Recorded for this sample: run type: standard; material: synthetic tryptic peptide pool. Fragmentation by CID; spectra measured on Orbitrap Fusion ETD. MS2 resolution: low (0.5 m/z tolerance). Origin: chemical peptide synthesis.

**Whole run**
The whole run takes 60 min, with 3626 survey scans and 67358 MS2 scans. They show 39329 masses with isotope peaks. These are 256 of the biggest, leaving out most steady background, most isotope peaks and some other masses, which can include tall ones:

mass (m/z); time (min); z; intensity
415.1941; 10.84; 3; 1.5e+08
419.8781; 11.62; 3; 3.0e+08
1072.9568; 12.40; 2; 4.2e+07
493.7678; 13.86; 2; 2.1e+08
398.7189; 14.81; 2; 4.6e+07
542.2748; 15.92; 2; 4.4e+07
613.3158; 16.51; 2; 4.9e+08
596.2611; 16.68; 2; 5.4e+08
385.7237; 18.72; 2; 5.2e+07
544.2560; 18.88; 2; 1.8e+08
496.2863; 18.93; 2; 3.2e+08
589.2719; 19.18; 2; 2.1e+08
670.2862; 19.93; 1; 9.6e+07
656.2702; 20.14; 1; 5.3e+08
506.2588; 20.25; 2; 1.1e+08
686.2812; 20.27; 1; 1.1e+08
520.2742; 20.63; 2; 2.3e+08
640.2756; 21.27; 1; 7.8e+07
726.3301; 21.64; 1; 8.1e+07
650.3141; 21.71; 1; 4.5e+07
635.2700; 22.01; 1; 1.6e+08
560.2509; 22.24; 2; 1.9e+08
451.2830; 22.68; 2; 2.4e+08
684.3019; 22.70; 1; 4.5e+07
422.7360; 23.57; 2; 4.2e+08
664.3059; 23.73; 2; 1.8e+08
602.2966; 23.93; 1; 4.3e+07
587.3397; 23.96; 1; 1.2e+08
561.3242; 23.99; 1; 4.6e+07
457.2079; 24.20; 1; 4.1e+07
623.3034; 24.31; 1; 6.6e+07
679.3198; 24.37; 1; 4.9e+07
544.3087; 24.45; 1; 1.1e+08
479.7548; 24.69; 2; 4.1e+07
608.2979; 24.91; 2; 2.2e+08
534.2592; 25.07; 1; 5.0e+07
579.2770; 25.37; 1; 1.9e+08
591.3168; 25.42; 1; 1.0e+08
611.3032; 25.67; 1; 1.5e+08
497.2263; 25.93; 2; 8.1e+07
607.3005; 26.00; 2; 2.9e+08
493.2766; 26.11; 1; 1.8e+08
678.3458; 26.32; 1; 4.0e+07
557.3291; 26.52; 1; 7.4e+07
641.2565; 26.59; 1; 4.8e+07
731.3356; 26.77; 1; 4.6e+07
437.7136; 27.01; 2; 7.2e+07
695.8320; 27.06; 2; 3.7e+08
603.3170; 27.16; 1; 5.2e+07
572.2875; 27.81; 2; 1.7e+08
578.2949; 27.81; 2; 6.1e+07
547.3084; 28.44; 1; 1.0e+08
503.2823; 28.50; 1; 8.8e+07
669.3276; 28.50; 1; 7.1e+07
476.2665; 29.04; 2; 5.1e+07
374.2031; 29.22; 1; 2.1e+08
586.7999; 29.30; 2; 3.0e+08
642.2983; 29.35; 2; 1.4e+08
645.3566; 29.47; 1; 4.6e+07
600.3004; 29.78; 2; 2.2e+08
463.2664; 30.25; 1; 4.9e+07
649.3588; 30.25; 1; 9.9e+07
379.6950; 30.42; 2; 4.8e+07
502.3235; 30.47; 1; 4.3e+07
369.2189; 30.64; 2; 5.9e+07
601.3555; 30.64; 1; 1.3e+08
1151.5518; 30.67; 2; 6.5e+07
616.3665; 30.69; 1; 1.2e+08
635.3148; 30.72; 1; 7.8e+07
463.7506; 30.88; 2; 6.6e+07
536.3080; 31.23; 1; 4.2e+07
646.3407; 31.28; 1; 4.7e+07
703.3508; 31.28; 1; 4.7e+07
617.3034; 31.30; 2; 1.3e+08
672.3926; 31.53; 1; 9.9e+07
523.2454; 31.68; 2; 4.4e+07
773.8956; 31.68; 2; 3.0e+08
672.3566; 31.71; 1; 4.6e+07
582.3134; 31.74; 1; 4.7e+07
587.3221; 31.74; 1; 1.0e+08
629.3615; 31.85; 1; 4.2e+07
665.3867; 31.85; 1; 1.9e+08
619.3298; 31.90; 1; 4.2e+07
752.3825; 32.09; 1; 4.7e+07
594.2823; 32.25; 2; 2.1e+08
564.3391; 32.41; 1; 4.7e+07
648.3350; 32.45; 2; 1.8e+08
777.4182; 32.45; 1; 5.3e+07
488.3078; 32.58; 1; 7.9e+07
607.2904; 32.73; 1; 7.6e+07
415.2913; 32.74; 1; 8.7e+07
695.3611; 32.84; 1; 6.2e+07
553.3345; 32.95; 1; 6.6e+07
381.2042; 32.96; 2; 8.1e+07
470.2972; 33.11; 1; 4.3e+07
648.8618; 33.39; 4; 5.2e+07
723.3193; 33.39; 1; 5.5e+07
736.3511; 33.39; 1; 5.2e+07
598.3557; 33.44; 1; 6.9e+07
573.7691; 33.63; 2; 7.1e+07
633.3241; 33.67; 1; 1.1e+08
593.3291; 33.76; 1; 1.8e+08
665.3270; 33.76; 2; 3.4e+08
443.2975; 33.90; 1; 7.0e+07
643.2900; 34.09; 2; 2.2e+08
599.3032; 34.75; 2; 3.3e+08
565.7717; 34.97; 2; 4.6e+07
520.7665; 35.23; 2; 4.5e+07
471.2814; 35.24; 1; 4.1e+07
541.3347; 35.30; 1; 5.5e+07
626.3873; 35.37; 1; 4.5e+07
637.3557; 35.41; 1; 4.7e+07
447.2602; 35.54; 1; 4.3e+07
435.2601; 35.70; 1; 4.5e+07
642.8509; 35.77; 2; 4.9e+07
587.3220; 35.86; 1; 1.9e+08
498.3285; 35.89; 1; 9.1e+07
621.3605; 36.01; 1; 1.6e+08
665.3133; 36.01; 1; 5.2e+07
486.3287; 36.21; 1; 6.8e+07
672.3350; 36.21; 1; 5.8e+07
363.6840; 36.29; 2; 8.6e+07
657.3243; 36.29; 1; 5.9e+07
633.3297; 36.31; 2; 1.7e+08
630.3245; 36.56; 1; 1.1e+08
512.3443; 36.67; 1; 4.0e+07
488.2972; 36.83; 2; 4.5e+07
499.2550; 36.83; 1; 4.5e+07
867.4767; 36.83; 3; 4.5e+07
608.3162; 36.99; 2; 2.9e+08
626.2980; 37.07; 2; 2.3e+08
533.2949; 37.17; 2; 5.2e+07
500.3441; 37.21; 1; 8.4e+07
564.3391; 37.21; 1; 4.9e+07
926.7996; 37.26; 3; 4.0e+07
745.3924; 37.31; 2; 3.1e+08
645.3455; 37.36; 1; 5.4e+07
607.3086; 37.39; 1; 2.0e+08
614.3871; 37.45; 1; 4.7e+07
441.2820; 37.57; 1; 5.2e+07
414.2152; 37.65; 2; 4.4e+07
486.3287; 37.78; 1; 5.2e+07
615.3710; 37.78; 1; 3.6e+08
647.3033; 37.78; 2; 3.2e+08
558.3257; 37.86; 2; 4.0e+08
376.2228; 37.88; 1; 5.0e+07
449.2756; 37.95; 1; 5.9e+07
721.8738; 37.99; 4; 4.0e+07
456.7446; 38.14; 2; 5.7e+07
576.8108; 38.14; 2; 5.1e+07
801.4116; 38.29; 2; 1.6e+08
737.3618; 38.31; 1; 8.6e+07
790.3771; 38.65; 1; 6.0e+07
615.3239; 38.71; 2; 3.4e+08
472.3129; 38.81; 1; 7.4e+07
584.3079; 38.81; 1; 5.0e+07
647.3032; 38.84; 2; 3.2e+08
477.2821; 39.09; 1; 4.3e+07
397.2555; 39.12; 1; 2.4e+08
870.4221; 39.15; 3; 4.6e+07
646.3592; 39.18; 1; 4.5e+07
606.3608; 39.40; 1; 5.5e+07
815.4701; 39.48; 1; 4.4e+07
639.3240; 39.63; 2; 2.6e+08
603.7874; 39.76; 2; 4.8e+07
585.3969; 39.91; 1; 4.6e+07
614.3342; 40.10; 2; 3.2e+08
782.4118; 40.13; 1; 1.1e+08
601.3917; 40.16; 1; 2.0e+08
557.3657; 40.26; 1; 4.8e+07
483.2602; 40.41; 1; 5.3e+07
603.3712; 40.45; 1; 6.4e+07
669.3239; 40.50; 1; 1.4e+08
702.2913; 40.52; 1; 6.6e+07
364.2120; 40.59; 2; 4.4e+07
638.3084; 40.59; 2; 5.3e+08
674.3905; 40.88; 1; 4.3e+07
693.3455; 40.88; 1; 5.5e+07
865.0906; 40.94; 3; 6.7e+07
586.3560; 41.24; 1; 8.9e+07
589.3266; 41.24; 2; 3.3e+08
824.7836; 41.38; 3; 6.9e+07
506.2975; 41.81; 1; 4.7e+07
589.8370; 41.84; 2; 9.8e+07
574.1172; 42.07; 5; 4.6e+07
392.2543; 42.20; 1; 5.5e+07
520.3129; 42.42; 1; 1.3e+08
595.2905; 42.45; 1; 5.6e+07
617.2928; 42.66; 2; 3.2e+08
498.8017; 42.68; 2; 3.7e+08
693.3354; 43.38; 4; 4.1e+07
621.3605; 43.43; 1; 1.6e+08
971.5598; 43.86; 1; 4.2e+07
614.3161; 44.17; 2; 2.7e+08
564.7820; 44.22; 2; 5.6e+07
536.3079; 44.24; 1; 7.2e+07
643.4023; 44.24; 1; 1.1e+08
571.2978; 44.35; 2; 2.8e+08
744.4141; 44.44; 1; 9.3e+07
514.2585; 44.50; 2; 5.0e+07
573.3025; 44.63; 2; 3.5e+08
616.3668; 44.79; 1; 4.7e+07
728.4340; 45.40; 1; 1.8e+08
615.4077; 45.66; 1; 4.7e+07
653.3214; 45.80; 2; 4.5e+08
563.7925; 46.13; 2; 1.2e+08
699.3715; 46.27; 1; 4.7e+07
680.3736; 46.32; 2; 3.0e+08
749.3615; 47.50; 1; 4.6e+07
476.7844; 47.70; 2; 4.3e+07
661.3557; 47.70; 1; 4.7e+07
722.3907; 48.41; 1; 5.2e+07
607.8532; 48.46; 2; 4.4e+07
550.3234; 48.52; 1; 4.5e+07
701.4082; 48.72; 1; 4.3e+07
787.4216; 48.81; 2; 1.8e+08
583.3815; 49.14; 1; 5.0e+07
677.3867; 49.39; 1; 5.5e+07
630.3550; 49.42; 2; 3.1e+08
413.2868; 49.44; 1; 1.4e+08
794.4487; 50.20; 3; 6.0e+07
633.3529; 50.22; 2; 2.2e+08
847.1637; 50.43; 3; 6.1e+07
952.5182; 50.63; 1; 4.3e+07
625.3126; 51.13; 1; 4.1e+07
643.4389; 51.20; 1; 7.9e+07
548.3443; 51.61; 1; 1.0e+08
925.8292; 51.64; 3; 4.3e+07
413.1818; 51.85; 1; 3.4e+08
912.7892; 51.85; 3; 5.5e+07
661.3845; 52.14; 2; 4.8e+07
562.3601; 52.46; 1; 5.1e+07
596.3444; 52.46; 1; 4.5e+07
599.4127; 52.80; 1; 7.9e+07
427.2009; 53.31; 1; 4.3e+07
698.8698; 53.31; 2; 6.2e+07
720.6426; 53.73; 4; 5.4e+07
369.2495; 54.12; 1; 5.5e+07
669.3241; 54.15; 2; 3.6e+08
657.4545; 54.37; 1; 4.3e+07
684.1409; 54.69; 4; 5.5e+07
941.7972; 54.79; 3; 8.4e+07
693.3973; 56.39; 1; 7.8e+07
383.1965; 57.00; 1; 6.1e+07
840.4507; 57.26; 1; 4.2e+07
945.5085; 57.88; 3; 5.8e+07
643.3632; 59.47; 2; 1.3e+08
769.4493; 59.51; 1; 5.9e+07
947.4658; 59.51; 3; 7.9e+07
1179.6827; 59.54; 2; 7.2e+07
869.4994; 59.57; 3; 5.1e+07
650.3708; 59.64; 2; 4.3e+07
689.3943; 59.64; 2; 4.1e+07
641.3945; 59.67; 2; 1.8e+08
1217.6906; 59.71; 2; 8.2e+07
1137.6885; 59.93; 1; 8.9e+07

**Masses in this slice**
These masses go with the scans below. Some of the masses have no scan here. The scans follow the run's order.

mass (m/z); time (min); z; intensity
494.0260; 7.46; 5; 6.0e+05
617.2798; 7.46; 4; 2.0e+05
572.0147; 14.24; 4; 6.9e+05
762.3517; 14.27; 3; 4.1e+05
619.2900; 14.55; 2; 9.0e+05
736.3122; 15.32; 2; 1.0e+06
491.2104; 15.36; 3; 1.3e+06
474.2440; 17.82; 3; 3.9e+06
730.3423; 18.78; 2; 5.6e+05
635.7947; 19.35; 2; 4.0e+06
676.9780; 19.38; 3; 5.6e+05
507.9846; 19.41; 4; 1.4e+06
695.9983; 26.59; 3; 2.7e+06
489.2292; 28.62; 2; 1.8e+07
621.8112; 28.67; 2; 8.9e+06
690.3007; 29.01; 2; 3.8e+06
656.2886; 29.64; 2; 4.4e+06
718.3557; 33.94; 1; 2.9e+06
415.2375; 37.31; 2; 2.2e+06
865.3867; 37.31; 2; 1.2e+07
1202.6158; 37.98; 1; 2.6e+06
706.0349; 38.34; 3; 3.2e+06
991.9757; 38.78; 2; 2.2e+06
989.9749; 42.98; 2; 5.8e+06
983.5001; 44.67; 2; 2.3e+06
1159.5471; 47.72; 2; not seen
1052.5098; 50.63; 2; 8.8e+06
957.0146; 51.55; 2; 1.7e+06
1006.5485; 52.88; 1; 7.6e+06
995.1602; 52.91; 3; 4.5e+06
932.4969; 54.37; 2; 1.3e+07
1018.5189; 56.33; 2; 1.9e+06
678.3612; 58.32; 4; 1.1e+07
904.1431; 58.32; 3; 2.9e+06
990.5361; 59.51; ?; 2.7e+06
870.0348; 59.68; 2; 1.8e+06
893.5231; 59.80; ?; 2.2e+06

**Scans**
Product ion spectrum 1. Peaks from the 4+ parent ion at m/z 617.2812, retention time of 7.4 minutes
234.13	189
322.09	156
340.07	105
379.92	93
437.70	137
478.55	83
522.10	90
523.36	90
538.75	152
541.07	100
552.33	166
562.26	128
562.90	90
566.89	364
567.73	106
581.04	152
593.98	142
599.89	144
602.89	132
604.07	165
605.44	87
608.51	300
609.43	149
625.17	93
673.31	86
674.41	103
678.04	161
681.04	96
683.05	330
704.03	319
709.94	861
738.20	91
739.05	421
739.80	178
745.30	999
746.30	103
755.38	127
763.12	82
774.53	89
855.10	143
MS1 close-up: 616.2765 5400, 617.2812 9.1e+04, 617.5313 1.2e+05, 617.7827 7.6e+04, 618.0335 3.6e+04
Identified fragments: 234.13 y2, 683.05 y12++, 855.10 y15++, 709.94 y19+++, 340.07 b3, 379.92 b7++, 745.30 b20+++, 322.09 b3-H2O
Putative peptide: SDHPPSHDTQPGEHQKTHTDSK
Posterior probability: 90%

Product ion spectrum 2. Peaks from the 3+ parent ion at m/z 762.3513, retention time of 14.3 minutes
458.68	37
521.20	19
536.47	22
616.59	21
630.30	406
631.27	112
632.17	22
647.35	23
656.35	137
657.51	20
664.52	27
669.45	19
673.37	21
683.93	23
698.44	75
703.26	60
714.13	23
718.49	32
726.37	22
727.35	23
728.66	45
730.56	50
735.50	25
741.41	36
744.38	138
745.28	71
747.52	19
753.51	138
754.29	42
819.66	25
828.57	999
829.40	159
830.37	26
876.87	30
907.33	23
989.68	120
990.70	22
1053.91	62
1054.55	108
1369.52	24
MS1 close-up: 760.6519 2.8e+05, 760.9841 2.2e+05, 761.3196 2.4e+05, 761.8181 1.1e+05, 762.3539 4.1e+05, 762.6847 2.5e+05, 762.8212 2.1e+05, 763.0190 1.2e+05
Identified fragments: 630.30 y5, 1369.52 y12, 458.68 b8++, 664.52 b12++, 728.66 b13++, 828.57 b15++, 876.87 b16++, 989.68 b18++, 698.44 b6-H2O, 631.27 y5 isotope
Putative peptide: RHLATHAEPGQEQAEPPQEC[Carbamidomethyl]
Posterior probability: 90%

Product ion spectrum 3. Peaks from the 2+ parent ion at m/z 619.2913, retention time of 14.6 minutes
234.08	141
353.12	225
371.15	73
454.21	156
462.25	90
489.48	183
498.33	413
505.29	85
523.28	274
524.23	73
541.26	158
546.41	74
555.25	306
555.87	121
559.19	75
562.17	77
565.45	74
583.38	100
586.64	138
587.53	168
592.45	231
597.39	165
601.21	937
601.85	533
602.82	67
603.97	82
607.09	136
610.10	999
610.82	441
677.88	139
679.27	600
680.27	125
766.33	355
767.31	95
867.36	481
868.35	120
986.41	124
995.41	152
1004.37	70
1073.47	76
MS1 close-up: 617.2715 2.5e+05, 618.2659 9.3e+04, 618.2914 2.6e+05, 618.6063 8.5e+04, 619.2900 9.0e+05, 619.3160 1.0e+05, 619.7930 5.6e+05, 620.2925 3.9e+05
Identified fragments: 234.08 y2, 462.25 y4, 679.27 y6, 766.33 y7, 867.36 y8, 995.41 y9, 498.33 y9++, 555.25 y10++, 371.15 b3, 559.19 b5, 1004.37 b9, 353.12 b3-H2O, 454.21 b4-H2O, 541.26 b5-H2O, 986.41 b9-H2O, 1073.47 b10-H2O, 610.10 precursor-H2O++, 680.27 y6 isotope, 767.31 y7 isotope, 868.35 y8 isotope
Putative peptide: EIQTSGC[Carbamidomethyl]EVSK
Posterior probability: 99%

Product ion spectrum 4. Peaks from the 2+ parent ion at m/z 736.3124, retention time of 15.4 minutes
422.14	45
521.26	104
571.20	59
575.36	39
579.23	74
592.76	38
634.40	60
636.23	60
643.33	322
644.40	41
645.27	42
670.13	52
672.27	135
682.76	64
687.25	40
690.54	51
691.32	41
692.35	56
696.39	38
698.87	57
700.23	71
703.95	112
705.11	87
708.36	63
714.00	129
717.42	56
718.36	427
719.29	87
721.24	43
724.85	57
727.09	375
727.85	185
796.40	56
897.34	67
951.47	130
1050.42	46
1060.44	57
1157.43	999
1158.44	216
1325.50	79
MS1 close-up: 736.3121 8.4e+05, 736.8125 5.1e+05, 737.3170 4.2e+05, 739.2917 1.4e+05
Identified fragments: 422.14 y3, 521.26 y4, 636.23 y5, 796.40 y6, 897.34 y7, 1060.44 y8, 1157.43 y9, 579.23 y9++, 643.33 y10++, 575.36 b5, 951.47 b8, 1050.42 b9, 1325.50 b11, 727.09 precursor-H2O++, 1158.44 y9 isotope
Putative peptide: GEKPYTC[Carbamidomethyl]DVC[Carbamidomethyl]DK
Posterior probability: 99%

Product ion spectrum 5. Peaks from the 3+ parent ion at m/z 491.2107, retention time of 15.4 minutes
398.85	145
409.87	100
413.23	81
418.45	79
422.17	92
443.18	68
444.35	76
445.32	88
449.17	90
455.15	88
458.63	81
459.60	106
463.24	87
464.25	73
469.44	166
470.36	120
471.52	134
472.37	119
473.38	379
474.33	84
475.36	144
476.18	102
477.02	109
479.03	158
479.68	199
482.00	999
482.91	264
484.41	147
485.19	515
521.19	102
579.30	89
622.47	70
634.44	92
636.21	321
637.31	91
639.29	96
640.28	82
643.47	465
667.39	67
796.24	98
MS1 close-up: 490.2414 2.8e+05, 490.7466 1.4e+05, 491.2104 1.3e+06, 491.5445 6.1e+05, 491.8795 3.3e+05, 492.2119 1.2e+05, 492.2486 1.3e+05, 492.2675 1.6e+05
Same neutral mass as scan 4, at another charge and at about the same time. Shared peaks include scan 4's y3, y4, y5, y6, y9++ and y10++.
Identified fragments: 422.17 y3, 521.19 y4, 636.21 y5, 796.24 y6, 398.85 y6++, 449.17 y7++, 579.30 y9++, 643.47 y10++, 418.45 b7++, 485.19 precursor-H2O+++, 637.31 y5 isotope
Putative peptide: GEKPYTC[Carbamidomethyl]DVC[Carbamidomethyl]DK
Posterior probability: 99%

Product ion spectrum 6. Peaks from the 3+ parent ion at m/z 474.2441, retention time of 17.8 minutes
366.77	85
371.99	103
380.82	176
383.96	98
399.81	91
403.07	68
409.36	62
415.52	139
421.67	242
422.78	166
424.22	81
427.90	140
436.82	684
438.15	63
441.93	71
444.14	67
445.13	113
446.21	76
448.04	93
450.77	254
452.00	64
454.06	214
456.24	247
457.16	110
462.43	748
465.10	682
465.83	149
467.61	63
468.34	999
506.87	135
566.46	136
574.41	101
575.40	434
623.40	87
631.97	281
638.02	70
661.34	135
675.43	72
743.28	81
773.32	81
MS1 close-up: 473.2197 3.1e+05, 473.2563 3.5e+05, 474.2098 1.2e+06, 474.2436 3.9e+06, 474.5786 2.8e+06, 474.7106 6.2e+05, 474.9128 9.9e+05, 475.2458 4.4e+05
Identified fragments: 445.13 y4, 574.41 y5, 661.34 y6, 399.81 y7++, 506.87 y9++, 575.40 y10++, 631.97 y11++, 675.43 y12++, 450.77 y12+++, 409.36 b4, 623.40 b6, 380.82 b7++, 424.22 b8++, 638.02 b12++, 468.34 precursor-H2O+++
Putative peptide: ASLHVDHSELQGK
Posterior probability: 99%

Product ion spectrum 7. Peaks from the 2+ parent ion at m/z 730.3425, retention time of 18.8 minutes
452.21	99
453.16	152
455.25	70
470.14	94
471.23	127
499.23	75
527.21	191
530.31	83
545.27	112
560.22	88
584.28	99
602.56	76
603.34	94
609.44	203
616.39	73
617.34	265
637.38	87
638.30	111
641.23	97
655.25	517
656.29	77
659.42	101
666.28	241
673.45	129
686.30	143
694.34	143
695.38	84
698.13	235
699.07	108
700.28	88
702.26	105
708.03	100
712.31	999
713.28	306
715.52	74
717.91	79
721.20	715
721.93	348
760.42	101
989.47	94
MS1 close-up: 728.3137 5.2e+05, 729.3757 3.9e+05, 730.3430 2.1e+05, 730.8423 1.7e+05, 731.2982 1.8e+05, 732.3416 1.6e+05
Identified fragments: 545.27 y5, 616.39 y6, 673.45 y7, 760.42 y8, 989.47 y11, 609.44 y14++, 471.23 b5, 527.21 y5-H2O, 453.16 b5-H2O, 721.20 precursor-H2O++
Putative peptide: LENGGGGDSGAGALER
Posterior probability: 90%

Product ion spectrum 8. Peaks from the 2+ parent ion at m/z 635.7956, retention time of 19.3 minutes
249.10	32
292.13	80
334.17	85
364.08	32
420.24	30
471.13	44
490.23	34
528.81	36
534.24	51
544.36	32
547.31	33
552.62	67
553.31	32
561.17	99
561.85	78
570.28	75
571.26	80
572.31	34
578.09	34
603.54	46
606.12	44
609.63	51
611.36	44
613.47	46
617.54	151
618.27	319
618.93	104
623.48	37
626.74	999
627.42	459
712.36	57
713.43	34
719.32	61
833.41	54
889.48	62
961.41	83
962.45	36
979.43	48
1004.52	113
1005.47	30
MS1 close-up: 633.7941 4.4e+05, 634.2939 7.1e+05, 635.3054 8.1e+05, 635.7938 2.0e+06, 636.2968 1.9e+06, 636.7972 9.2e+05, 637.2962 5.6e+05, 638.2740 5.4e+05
Identified fragments: 292.13 y2, 420.24 y3, 534.24 y4, 889.48 y7, 1004.52 y8, 571.26 y9++, 979.43 b8, 249.10 b2-H2O, 364.08 b3-H2O, 719.32 b6-H2O, 833.41 b7-H2O, 961.41 b8-H2O, 626.74 precursor-H2O++, 1005.47 y8 isotope
Putative peptide: EHDNKLNQC[Carbamidomethyl]L
Posterior probability: 99%

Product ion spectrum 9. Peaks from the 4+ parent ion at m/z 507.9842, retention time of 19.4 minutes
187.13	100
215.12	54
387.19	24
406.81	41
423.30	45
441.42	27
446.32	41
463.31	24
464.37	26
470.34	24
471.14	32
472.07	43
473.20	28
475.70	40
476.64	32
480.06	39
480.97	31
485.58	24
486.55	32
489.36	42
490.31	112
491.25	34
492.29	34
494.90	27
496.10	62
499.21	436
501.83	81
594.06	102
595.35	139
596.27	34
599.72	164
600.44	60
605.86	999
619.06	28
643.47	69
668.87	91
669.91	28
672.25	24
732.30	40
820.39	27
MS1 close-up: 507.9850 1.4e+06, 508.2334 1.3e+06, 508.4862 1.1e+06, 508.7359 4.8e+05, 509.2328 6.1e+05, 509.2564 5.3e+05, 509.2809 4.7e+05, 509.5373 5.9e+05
Identified fragments: 672.25 y5, 595.35 y10++, 668.87 y11++, 605.86 y16+++, 215.12 b2, 594.06 b6, 599.72 y16-H2O+++, 187.13 a2
Putative peptide: TIGHGQVFTQNSSYSHHE
Posterior probability: 99%

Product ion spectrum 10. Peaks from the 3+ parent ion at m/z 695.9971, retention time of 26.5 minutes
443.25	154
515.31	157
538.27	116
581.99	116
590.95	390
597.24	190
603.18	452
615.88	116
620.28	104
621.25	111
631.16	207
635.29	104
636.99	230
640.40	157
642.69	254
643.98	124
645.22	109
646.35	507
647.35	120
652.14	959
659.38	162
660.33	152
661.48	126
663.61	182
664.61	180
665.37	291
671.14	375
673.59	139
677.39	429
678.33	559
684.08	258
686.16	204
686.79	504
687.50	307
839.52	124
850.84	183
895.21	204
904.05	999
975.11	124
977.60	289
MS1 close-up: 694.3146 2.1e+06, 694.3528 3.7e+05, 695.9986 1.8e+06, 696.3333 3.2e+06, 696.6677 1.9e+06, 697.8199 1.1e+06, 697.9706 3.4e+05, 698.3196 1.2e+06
Identified fragments: 686.16 y12++, 975.11 y17++, 515.31 b9++, 839.52 b14++, 904.05 b15++, 603.18 b15+++, 977.60 b16++, 652.14 b16+++, 671.14 b17+++
Putative peptide: HLIIHTGEKPYNC[Carbamidomethyl]NEFGG
Posterior probability: 90%

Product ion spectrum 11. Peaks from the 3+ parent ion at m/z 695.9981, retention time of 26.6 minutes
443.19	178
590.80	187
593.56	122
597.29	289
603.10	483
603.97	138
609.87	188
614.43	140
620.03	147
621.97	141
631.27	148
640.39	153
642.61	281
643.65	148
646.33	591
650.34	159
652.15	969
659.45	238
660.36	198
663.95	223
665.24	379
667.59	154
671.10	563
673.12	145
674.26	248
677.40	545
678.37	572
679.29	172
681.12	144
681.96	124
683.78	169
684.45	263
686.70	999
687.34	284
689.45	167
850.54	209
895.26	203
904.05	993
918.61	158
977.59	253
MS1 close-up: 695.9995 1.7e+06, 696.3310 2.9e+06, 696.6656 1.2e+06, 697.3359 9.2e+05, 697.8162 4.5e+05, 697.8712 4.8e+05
Same precursor as scan 10 and at about the same time. Shared peaks include that scan's b15++, b15+++, b16++, b16+++ and b17+++.
Identified fragments: 593.56 y10++, 686.70 y12++, 918.61 y16++, 614.43 b5, 904.05 b15++, 603.10 b15+++, 977.59 b16++, 652.15 b16+++, 671.10 b17+++
Putative peptide: HLIIHTGEKPYNC[Carbamidomethyl]NEFGG
Posterior probability: 85%

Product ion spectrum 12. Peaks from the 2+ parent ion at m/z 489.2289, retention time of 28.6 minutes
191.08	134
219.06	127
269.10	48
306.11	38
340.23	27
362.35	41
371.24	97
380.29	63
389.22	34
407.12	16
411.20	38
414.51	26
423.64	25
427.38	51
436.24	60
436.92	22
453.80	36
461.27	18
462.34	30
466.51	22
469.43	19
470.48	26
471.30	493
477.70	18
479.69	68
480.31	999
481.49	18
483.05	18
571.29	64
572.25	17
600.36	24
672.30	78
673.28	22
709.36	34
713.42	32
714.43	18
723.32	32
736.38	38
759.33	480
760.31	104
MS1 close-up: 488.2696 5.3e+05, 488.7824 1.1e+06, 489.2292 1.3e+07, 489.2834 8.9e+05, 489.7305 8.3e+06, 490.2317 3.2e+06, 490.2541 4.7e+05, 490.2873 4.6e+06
Identified fragments: 269.10 y2, 340.23 y3, 411.20 y4, 571.29 y5, 672.30 y6, 759.33 y7, 380.29 y7++, 453.80 y8++, 219.06 b2, 306.11 b3, 709.36 b7, 371.24 y7-H2O++, 389.22 b4-H2O, 191.08 a2, 480.31 precursor-H2O++, 572.25 y5 isotope, 673.28 y6 isotope, 760.31 y7 isotope
Putative peptide: AFSTC[Carbamidomethyl]AAHL
Posterior probability: 99%

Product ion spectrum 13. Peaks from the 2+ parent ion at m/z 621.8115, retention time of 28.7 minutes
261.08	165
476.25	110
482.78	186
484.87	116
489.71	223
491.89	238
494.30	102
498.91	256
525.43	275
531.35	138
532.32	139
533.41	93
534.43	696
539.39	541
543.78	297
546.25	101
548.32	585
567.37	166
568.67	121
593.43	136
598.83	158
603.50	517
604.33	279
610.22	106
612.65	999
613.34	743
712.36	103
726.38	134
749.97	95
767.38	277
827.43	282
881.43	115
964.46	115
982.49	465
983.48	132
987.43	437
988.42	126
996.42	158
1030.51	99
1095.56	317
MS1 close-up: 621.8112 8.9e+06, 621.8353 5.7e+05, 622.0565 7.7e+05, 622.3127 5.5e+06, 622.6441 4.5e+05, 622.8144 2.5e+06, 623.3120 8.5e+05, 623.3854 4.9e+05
Identified fragments: 261.08 y2, 476.25 y5, 726.38 y7, 827.43 y8, 987.43 y9, 494.30 y9++, 543.78 y10++, 767.38 b7, 881.43 b9, 982.49 b10, 491.89 b10++, 1095.56 b11, 548.32 b11++, 964.46 b10-H2O, 612.65 precursor-H2O++, 983.48 b10 isotope, 988.42 y9 isotope
Putative peptide: VGVC[Carbamidomethyl]TLHGGTLE
Posterior probability: 99%

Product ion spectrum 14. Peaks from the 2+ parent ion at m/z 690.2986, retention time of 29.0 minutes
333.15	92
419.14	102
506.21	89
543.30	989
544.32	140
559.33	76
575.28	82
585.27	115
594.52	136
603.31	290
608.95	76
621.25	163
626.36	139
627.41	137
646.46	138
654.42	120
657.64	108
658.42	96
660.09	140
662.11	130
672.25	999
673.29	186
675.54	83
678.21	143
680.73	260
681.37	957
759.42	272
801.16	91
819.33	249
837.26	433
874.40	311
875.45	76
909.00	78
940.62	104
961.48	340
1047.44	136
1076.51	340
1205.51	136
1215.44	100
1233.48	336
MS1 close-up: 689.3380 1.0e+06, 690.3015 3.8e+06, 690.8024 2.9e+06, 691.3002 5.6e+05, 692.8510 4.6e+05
Identified fragments: 333.15 y2, 543.30 y4, 672.25 y5, 759.42 y6, 874.40 y7, 961.48 y8, 1076.51 y9, 1205.51 y10, 419.14 b4, 506.21 b5, 621.25 b6, 837.26 b8, 1047.44 b10, 1233.48 b11, 654.42 y5-H2O, 819.33 b8-H2O, 1215.44 b11-H2O, 603.31 y10++ or b6-H2O, 681.37 precursor-H2O++, 544.32 y4 isotope, 673.29 y5 isotope, 875.45 y7 isotope
Putative peptide: SSEDSDSEPLWK
Posterior probability: 99%

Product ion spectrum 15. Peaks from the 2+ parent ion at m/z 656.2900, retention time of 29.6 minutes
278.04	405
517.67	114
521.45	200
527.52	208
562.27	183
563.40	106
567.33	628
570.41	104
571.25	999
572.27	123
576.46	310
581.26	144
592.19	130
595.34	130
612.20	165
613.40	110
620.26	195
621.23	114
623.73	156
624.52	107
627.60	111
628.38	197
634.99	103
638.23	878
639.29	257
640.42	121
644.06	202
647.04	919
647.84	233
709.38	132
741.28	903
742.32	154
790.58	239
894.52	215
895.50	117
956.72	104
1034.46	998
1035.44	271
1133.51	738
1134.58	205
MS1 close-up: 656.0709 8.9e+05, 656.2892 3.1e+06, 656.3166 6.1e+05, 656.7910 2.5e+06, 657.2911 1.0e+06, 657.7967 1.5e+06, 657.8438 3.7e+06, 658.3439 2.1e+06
Identified fragments: 278.04 y2, 571.25 y5, 612.20 b5, 741.28 b6, 1034.46 b9, 517.67 b9++, 1133.51 b10, 567.33 b10++, 647.04 precursor-H2O++, 572.27 y5 isotope, 742.32 b6 isotope, 1035.44 b9 isotope, 1134.58 b10 isotope
Putative peptide: HEMVDEPPVVC[Carbamidomethyl]
Posterior probability: 90%

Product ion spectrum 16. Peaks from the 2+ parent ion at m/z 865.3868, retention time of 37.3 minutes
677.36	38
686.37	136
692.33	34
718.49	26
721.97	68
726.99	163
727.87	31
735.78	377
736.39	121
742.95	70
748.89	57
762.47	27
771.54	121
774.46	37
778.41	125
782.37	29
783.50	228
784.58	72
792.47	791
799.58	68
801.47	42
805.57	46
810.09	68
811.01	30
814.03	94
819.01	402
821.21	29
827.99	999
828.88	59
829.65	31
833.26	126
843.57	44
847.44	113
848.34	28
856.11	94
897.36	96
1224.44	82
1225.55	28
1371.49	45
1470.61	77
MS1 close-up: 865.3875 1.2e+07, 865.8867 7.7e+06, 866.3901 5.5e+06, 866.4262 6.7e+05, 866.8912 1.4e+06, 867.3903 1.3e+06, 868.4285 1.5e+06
Identified fragments: 736.39 y7, 833.26 y8, 782.37 b8, 897.36 b9, 1224.44 b12, 1371.49 b13, 686.37 b13++, 1470.61 b14, 735.78 b14++, 792.47 b15++, 827.99 b16++, 718.49 y7-H2O, 726.99 b14-H2O++, 783.50 b15-H2O++, 819.01 b16-H2O++, 1225.55 b12 isotope
Putative peptide: SPDGNHSSDPTEFVLAG
Posterior probability: 99%

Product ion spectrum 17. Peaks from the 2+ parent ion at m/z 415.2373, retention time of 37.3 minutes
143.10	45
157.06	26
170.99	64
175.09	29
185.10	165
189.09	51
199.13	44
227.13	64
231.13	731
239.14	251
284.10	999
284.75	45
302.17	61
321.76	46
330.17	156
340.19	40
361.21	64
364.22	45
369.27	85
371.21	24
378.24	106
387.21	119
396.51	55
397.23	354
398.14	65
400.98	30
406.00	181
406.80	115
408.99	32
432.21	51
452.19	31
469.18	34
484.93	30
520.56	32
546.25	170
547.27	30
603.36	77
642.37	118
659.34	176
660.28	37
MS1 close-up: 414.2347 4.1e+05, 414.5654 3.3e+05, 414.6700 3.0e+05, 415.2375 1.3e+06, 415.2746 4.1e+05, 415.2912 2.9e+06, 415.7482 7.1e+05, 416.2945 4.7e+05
Identified fragments: 175.09 y1, 361.21 y2, 432.21 y3, 546.25 y4, 659.34 y5, 330.17 y5++, 387.21 y6++, 284.10 b3, 469.18 b5, 157.06 y1-H2O, 642.37 y5-NH3, 452.19 b5-NH3, 143.10 a2, 406.00 precursor-H2O++, 547.27 y4 isotope, 660.28 y5 isotope
Putative peptide: GLLNAWR
Posterior probability: 99%

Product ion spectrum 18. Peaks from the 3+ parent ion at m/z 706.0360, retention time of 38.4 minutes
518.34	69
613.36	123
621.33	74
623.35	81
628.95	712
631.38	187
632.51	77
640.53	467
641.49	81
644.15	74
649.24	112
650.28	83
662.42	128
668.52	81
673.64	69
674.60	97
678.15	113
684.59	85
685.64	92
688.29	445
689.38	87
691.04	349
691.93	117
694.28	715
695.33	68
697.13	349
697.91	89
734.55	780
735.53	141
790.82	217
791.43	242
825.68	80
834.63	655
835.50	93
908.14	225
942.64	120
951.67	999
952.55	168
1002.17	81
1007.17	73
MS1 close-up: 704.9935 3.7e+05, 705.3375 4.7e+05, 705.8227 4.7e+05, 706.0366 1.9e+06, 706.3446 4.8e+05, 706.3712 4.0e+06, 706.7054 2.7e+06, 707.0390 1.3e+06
Identified fragments: 640.53 y12++, 691.04 y13++, 734.55 y14++, 790.82 y15++, 834.63 y16++, 908.14 y17++, 951.67 y18++, 1002.17 y19++, 668.52 y19+++, 649.24 b6, 518.34 b5-H2O, 621.33 a6, 631.38 b6-H2O or y12-H2O++
Putative peptide: LTSFSLSTPSPLETNHSLGK
Posterior probability: 90%

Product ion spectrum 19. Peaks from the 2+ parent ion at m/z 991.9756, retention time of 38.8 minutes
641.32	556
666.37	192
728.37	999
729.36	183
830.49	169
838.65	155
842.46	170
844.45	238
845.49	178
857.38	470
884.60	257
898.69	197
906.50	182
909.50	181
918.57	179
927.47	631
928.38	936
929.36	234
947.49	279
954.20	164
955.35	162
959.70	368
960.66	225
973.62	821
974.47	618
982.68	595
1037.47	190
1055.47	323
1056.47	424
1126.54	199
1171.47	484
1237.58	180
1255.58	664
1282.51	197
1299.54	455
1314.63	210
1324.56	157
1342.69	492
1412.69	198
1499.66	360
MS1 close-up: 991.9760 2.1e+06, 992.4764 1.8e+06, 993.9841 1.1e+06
Identified fragments: 641.32 y6, 728.37 y7, 857.38 y8, 928.38 y9, 1056.47 y11, 1171.47 y12, 1299.54 y13, 1412.69 y14, 1499.66 y15, 842.46 y17++, 927.47 b9, 1055.47 b11, 1126.54 b12, 1255.58 b13, 1342.69 b14, 947.49 b19++, 1282.51 y13-NH3, 666.37 b7-H2O, 909.50 b9-H2O, 1037.47 b11-H2O, 1237.58 b13-H2O, 1324.56 b14-H2O, 1314.63 a14, 982.68 precursor-H2O++, 729.36 y7 isotope, 929.36 y9 isotope
Putative peptide: GEILASLQDGAAESPYGHPA
Posterior probability: 99%

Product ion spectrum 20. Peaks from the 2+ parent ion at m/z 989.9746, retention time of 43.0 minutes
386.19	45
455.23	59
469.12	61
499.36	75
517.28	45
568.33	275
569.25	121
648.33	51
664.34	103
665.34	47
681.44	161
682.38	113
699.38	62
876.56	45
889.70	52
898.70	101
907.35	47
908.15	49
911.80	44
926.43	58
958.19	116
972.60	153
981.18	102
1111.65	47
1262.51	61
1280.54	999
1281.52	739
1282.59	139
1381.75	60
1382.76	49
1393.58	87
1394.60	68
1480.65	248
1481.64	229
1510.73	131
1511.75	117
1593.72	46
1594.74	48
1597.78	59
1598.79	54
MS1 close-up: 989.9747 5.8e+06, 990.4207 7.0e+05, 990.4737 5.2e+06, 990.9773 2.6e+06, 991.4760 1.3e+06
Identified fragments: 469.12 y4, 907.35 y8, 1280.54 y11, 1393.58 y12, 1480.65 y13, 1593.72 y14, 386.19 b4, 499.36 b5, 699.38 b7, 1381.75 b13, 1510.73 b14, 1597.78 b15, 1262.51 y11-H2O, 568.33 b6-H2O, 681.44 b7-H2O, 981.18 precursor-H2O++, 1281.52 y11 isotope, 1382.76 b13 isotope, 1394.60 y12 isotope, 1481.64 y13 isotope, 1511.75 b14 isotope, 1594.74 y14 isotope, 1598.79 b15 isotope
Putative peptide: SANLISIPIYHATESSEM[Oxidation]
Posterior probability: 99%

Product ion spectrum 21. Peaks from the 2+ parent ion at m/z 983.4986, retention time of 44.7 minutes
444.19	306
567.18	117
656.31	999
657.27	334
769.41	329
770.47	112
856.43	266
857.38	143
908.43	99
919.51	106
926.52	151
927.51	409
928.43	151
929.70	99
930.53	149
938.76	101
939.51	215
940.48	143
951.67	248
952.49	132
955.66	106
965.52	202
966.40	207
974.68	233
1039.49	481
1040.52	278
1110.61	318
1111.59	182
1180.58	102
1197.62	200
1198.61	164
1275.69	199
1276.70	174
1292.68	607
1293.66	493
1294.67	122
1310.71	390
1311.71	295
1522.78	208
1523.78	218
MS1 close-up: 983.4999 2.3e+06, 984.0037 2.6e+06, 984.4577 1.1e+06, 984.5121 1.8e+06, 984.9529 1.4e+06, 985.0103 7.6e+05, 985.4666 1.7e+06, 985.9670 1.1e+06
Identified fragments: 444.19 y4, 656.31 y6, 769.41 y7, 856.43 y8, 927.51 y9, 1040.52 y10, 919.51 y17++, 926.52 b8, 1039.49 b9, 1110.61 b10, 1197.62 b11, 1310.71 b12, 1522.78 b14, 908.43 b8-H2O, 1180.58 b11-NH3, 1292.68 b12-H2O, 974.68 precursor-H2O++, 657.27 y6 isotope, 770.47 y7 isotope, 857.38 y8 isotope, 928.43 y9 isotope, 1111.59 b10 isotope, 1198.61 b11 isotope, 1293.66 b12-H2O isotope, 1311.71 b12 isotope, 1523.78 b14 isotope
Putative peptide: QAEIAHLYIASLPDPQEA
Posterior probability: 90%

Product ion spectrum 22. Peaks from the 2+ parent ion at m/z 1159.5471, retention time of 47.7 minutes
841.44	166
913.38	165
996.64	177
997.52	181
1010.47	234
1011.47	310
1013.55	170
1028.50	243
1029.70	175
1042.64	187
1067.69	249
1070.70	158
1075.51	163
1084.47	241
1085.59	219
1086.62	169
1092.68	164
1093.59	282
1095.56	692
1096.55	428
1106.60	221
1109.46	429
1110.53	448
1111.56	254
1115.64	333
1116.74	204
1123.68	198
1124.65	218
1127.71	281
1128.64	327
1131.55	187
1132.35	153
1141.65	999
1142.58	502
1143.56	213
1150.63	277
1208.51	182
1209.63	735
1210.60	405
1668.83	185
Identified fragments: 1109.46 y10, 1208.51 y11, 1075.51 y20++, 997.52 b10, 1110.53 b11, 1209.63 b12, 1668.83 b17, 1092.68 b11-H2O, 1150.63 precursor-H2O++, 1111.56 b11 isotope, 1210.60 b12 isotope
Putative peptide: APLHSVGYTALVGSDAESWGWD
Posterior probability: 90%

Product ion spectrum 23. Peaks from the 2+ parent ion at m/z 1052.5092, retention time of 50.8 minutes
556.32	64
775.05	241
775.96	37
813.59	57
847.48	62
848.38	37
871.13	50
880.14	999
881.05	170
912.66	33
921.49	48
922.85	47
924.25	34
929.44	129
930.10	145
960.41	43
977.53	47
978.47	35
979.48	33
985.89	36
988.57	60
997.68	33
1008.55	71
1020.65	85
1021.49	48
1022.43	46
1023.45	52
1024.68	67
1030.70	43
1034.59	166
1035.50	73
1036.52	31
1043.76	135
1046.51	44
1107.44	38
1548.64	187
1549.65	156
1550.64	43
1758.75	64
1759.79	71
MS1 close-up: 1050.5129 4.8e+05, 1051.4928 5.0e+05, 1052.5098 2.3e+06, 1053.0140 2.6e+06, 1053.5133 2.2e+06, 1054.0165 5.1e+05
Identified fragments: 847.48 y6, 960.41 y7, 1107.44 y8, 1548.64 y13, 775.05 y13++, 1758.75 y15, 880.14 y15++, 929.44 y16++, 556.32 b5, 997.68 b10, 1043.76 precursor-H2O++, 848.38 y6 isotope, 1549.65 y13 isotope, 1759.79 y15 isotope
Putative peptide: VFVPLPGSTVM[Oxidation]LC[Carbamidomethyl]DYKFD
Posterior probability: 90%

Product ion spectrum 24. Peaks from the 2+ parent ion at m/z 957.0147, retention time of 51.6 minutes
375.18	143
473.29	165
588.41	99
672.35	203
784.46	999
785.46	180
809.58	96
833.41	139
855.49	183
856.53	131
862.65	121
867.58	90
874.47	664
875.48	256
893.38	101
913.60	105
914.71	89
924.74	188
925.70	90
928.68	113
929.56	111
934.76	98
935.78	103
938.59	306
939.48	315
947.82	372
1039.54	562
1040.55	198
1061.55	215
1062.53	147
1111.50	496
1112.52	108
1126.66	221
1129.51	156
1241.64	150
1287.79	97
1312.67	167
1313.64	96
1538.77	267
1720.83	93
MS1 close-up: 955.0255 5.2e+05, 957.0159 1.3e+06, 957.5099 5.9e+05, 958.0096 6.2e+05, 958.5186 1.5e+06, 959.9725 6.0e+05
Identified fragments: 874.47 y9, 1287.79 y13, 913.60 y18++, 855.49 b8, 1039.54 b10, 1126.66 b11, 947.82 precursor-H2O++, 875.48 y9 isotope, 1040.55 b10 isotope
Putative peptide: SPLQSLKTIASSEPSLSPA
Posterior probability: 90%

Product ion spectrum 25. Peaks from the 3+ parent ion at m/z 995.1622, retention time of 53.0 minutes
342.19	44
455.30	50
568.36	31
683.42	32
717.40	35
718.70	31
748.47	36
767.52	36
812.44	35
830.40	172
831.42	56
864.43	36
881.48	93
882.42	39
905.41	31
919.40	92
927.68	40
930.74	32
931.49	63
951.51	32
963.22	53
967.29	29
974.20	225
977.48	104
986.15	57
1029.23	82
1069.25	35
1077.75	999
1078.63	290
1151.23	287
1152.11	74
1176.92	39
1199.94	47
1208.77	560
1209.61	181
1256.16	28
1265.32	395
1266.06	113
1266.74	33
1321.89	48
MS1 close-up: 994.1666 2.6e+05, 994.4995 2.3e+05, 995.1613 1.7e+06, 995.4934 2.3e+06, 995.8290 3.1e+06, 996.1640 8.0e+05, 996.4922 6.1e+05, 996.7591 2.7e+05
Identified fragments: 905.41 y7, 748.47 y12++, 1029.23 y17++, 1077.75 y18++, 1151.23 y19++, 1208.77 y20++, 1265.32 y21++, 1321.89 y22++, 881.48 y22+++, 919.40 y23+++, 342.19 b3, 455.30 b4, 568.36 b5, 683.42 b6, 830.40 b7, 927.68 b8, 1176.92 b20++, 1256.16 y21-H2O++, 812.44 b7-H2O, 831.42 b7 isotope
Putative peptide: LDLLLDM[Oxidation]PPVSYDVQLLHSWNNNDR
Posterior probability: 90%

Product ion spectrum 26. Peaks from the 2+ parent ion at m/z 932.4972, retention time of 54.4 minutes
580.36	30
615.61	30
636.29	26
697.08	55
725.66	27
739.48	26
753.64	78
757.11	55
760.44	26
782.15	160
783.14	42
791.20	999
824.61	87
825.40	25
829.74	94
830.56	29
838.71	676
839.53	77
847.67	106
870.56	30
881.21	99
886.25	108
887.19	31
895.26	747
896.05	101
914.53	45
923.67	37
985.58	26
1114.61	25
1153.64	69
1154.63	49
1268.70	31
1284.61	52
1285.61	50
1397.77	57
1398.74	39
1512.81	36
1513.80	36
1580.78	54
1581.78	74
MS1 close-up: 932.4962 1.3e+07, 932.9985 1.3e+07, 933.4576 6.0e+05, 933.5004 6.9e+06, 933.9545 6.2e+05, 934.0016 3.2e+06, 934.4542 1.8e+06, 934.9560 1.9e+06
Identified fragments: 1284.61 y11, 1580.78 y14, 791.20 y14++, 847.67 y15++, 580.36 b6, 1153.64 b11, 1268.70 b12, 1397.77 b13, 1512.81 b14, 782.15 y14-H2O++, 838.71 b15++ or y15-H2O++, 895.26 b16++ or y16-H2O++, 923.67 precursor-H2O++, 1154.63 b11 isotope, 1285.61 y11 isotope, 1398.74 b13 isotope, 1513.80 b14 isotope
Putative peptide: GIIPQAPLHLLDEDYLG
Posterior probability: 99%

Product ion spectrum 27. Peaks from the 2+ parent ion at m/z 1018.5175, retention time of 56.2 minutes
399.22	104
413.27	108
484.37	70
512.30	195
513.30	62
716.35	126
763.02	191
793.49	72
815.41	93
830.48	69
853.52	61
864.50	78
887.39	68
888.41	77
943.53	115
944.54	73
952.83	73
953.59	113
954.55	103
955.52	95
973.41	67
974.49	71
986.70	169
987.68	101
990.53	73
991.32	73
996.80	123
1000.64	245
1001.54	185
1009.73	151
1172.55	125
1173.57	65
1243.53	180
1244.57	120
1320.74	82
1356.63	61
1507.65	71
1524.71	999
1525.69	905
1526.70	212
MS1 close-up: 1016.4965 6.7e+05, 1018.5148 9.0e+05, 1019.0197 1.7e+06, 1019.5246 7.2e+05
Identified fragments: 716.35 y6, 815.41 y7, 1172.55 y10, 1243.53 y11, 1356.63 y12, 1524.71 y14, 763.02 y14++, 399.22 b4, 512.30 b5, 793.49 b8, 864.50 b9, 1320.74 b13, 1507.65 y14-NH3, 484.37 a5, 1009.73 precursor-H2O++, 513.30 b5 isotope, 1173.57 y10 isotope, 1244.57 y11 isotope, 1525.69 y14 isotope
Putative peptide: LVDAIPALADELVM[Oxidation]EHGNL
Posterior probability: 90%

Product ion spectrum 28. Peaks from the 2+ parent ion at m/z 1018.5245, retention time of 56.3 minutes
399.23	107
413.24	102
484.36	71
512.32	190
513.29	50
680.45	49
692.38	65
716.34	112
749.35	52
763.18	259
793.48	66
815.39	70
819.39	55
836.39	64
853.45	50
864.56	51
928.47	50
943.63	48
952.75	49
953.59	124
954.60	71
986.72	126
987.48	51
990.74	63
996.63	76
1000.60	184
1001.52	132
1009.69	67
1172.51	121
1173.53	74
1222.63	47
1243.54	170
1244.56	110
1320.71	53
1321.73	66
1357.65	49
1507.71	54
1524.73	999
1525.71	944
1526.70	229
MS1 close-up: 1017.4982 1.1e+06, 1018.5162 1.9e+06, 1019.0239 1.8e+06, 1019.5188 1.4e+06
Same precursor as scan 27 and at about the same time. Shared peaks include that scan's b9, b13, y6, y7, y10, y11, y14 and y14++.
Identified fragments: 716.34 y6, 815.39 y7, 928.47 y8, 1172.51 y10, 1243.54 y11, 1524.73 y14, 763.18 y14++, 819.39 y15++, 399.23 b4, 512.32 b5, 680.45 b7, 793.48 b8, 864.56 b9, 1320.71 b13, 1507.71 y14-NH3, 484.36 a5, 1009.69 precursor-H2O++, 513.29 b5 isotope, 1173.53 y10 isotope, 1244.56 y11 isotope, 1525.71 y14 isotope
Putative peptide: LVDAIPALADELVM[Oxidation]EHGNL
Posterior probability: 99%

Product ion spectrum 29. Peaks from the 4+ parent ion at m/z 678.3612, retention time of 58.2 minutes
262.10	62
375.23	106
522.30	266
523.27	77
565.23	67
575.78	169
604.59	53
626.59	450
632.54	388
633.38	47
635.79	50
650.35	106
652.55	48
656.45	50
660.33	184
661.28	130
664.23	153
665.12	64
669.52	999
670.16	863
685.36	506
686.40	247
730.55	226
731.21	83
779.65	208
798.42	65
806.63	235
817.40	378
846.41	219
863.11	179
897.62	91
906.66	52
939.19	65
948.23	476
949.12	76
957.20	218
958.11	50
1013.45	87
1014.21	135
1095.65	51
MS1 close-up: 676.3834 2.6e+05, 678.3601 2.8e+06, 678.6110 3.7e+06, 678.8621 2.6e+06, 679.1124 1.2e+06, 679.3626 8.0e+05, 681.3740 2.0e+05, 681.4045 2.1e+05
Identified fragments: 262.10 y2, 375.23 y3, 522.30 y4, 685.36 y5, 798.42 y6, 806.63 b16++, 863.11 b17++, 575.78 b17+++, 906.66 b18++, 957.20 b19++, 1013.45 b20++, 730.55 b21+++, 779.65 b22+++, 817.40 b23+++, 846.41 b24+++, 897.62 b18-H2O++, 948.23 b19-H2O++, 523.27 y4 isotope, 686.40 y5 isotope
Putative peptide: TTHAPPGDTLVHLGDVLSTLYFISR
Posterior probability: 90%

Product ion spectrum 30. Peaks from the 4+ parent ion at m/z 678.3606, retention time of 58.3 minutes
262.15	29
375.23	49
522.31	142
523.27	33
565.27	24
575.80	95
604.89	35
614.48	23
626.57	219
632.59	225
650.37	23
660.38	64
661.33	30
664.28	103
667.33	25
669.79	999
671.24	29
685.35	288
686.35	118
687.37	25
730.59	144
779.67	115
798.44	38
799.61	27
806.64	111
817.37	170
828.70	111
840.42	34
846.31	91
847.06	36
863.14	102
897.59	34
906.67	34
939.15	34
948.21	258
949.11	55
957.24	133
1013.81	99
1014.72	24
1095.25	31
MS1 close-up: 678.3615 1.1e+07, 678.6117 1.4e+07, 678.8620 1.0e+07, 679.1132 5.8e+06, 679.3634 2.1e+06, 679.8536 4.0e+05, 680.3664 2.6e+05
The same precursor as scan 29 and at about the same time. The peaks in common include that scan's b22+++, b23+++, b24+++, y2, y3, y4, y5 and y6.
Identified fragments: 262.15 y2, 375.23 y3, 522.31 y4, 685.35 y5, 798.44 y6, 614.48 b12++, 806.64 b16++, 863.14 b17++, 575.80 b17+++, 906.67 b18++, 957.24 b19++, 1013.81 b20++, 1095.25 b21++, 730.59 b21+++, 779.67 b22+++, 817.37 b23+++, 846.31 b24+++, 667.33 y5-H2O, 897.59 b18-H2O++, 948.21 b19-H2O++, 523.27 y4 isotope, 686.35 y5 isotope
Putative peptide: TTHAPPGDTLVHLGDVLSTLYFISR
Posterior probability: 99%

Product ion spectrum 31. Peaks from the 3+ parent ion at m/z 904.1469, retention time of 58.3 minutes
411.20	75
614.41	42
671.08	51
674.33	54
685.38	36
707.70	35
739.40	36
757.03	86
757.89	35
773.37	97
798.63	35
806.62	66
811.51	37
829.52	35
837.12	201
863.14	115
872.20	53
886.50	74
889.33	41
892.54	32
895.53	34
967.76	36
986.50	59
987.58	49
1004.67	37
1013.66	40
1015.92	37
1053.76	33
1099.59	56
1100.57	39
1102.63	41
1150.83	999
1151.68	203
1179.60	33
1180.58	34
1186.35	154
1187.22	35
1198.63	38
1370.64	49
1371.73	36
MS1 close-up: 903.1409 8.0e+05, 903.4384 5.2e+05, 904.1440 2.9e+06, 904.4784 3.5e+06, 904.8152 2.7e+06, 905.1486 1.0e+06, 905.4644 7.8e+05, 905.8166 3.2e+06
The same neutral mass as scan 29, in a different charge state and at about the same time. Recurring here: scan 29's b16++, b17++, b20++ and y5.
Identified fragments: 685.38 y5, 986.50 y8, 1099.59 y9, 1198.63 y10, 1370.64 y12, 967.76 y17++, 1053.76 y19++, 1150.83 y21++, 1186.35 y22++, 837.12 y23+++, 411.20 b4, 614.41 b12++, 757.03 b15++, 806.62 b16++, 863.14 b17++, 1013.66 b20++, 1180.58 y10-H2O, 773.37 b22-H2O+++, 1100.57 y9 isotope, 1371.73 y12 isotope
Putative peptide: TTHAPPGDTLVHLGDVLSTLYFISR
Posterior probability: 90%

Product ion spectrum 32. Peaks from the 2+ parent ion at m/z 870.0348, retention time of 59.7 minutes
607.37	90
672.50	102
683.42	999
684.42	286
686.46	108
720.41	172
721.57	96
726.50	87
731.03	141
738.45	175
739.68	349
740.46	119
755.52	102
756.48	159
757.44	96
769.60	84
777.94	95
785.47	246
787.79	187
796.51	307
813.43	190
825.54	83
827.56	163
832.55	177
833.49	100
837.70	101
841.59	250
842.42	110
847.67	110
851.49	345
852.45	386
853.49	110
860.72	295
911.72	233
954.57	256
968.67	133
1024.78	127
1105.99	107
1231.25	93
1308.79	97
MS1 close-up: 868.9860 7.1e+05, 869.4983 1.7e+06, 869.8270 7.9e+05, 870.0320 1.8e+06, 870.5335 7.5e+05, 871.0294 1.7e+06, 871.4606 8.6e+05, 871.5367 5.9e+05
Identified fragments: 954.57 y9, 672.50 b6, 785.47 b7, 726.50 y7-H2O, 1308.79 y12 or b12
Putative peptide: AVFLQLLPLLLSRAQG
Posterior probability: 40%

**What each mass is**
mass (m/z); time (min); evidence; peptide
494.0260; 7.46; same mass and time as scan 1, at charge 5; SDHPPSHDTQPGEHQKTHTDSK
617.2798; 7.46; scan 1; SDHPPSHDTQPGEHQKTHTDSK
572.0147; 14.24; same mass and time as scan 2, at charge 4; RHLATHAEPGQEQAEPPQEC[Carbamidomethyl]
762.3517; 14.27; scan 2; RHLATHAEPGQEQAEPPQEC[Carbamidomethyl]
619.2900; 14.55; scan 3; EIQTSGC[Carbamidomethyl]EVSK
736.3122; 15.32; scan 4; GEKPYTC[Carbamidomethyl]DVC[Carbamidomethyl]DK
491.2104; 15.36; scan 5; GEKPYTC[Carbamidomethyl]DVC[Carbamidomethyl]DK
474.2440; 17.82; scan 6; ASLHVDHSELQGK
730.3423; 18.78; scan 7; LENGGGGDSGAGALER
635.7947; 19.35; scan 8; EHDNKLNQC[Carbamidomethyl]L
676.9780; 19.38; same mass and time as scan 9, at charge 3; TIGHGQVFTQNSSYSHHE
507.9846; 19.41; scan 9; TIGHGQVFTQNSSYSHHE
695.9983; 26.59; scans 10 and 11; HLIIHTGEKPYNC[Carbamidomethyl]NEFGG
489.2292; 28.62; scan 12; AFSTC[Carbamidomethyl]AAHL
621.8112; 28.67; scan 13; VGVC[Carbamidomethyl]TLHGGTLE
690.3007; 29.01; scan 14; SSEDSDSEPLWK
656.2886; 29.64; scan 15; HEMVDEPPVVC[Carbamidomethyl]
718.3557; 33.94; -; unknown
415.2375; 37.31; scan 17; GLLNAWR
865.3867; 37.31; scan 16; SPDGNHSSDPTEFVLAG
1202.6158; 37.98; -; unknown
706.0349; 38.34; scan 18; LTSFSLSTPSPLETNHSLGK
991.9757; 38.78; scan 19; GEILASLQDGAAESPYGHPA
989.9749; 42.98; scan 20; SANLISIPIYHATESSEM[Oxidation]
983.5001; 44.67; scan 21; QAEIAHLYIASLPDPQEA
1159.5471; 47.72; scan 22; APLHSVGYTALVGSDAESWGWD
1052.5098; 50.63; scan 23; VFVPLPGSTVM[Oxidation]LC[Carbamidomethyl]DYKFD
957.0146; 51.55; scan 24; SPLQSLKTIASSEPSLSPA
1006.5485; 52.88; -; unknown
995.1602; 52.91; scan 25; LDLLLDM[Oxidation]PPVSYDVQLLHSWNNNDR
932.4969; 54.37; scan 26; GIIPQAPLHLLDEDYLG
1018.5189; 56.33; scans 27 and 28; LVDAIPALADELVM[Oxidation]EHGNL
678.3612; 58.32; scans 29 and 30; TTHAPPGDTLVHLGDVLSTLYFISR
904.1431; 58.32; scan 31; TTHAPPGDTLVHLGDVLSTLYFISR
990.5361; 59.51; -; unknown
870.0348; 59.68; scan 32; AVFLQLLPLLLSRAQG (only a guess)
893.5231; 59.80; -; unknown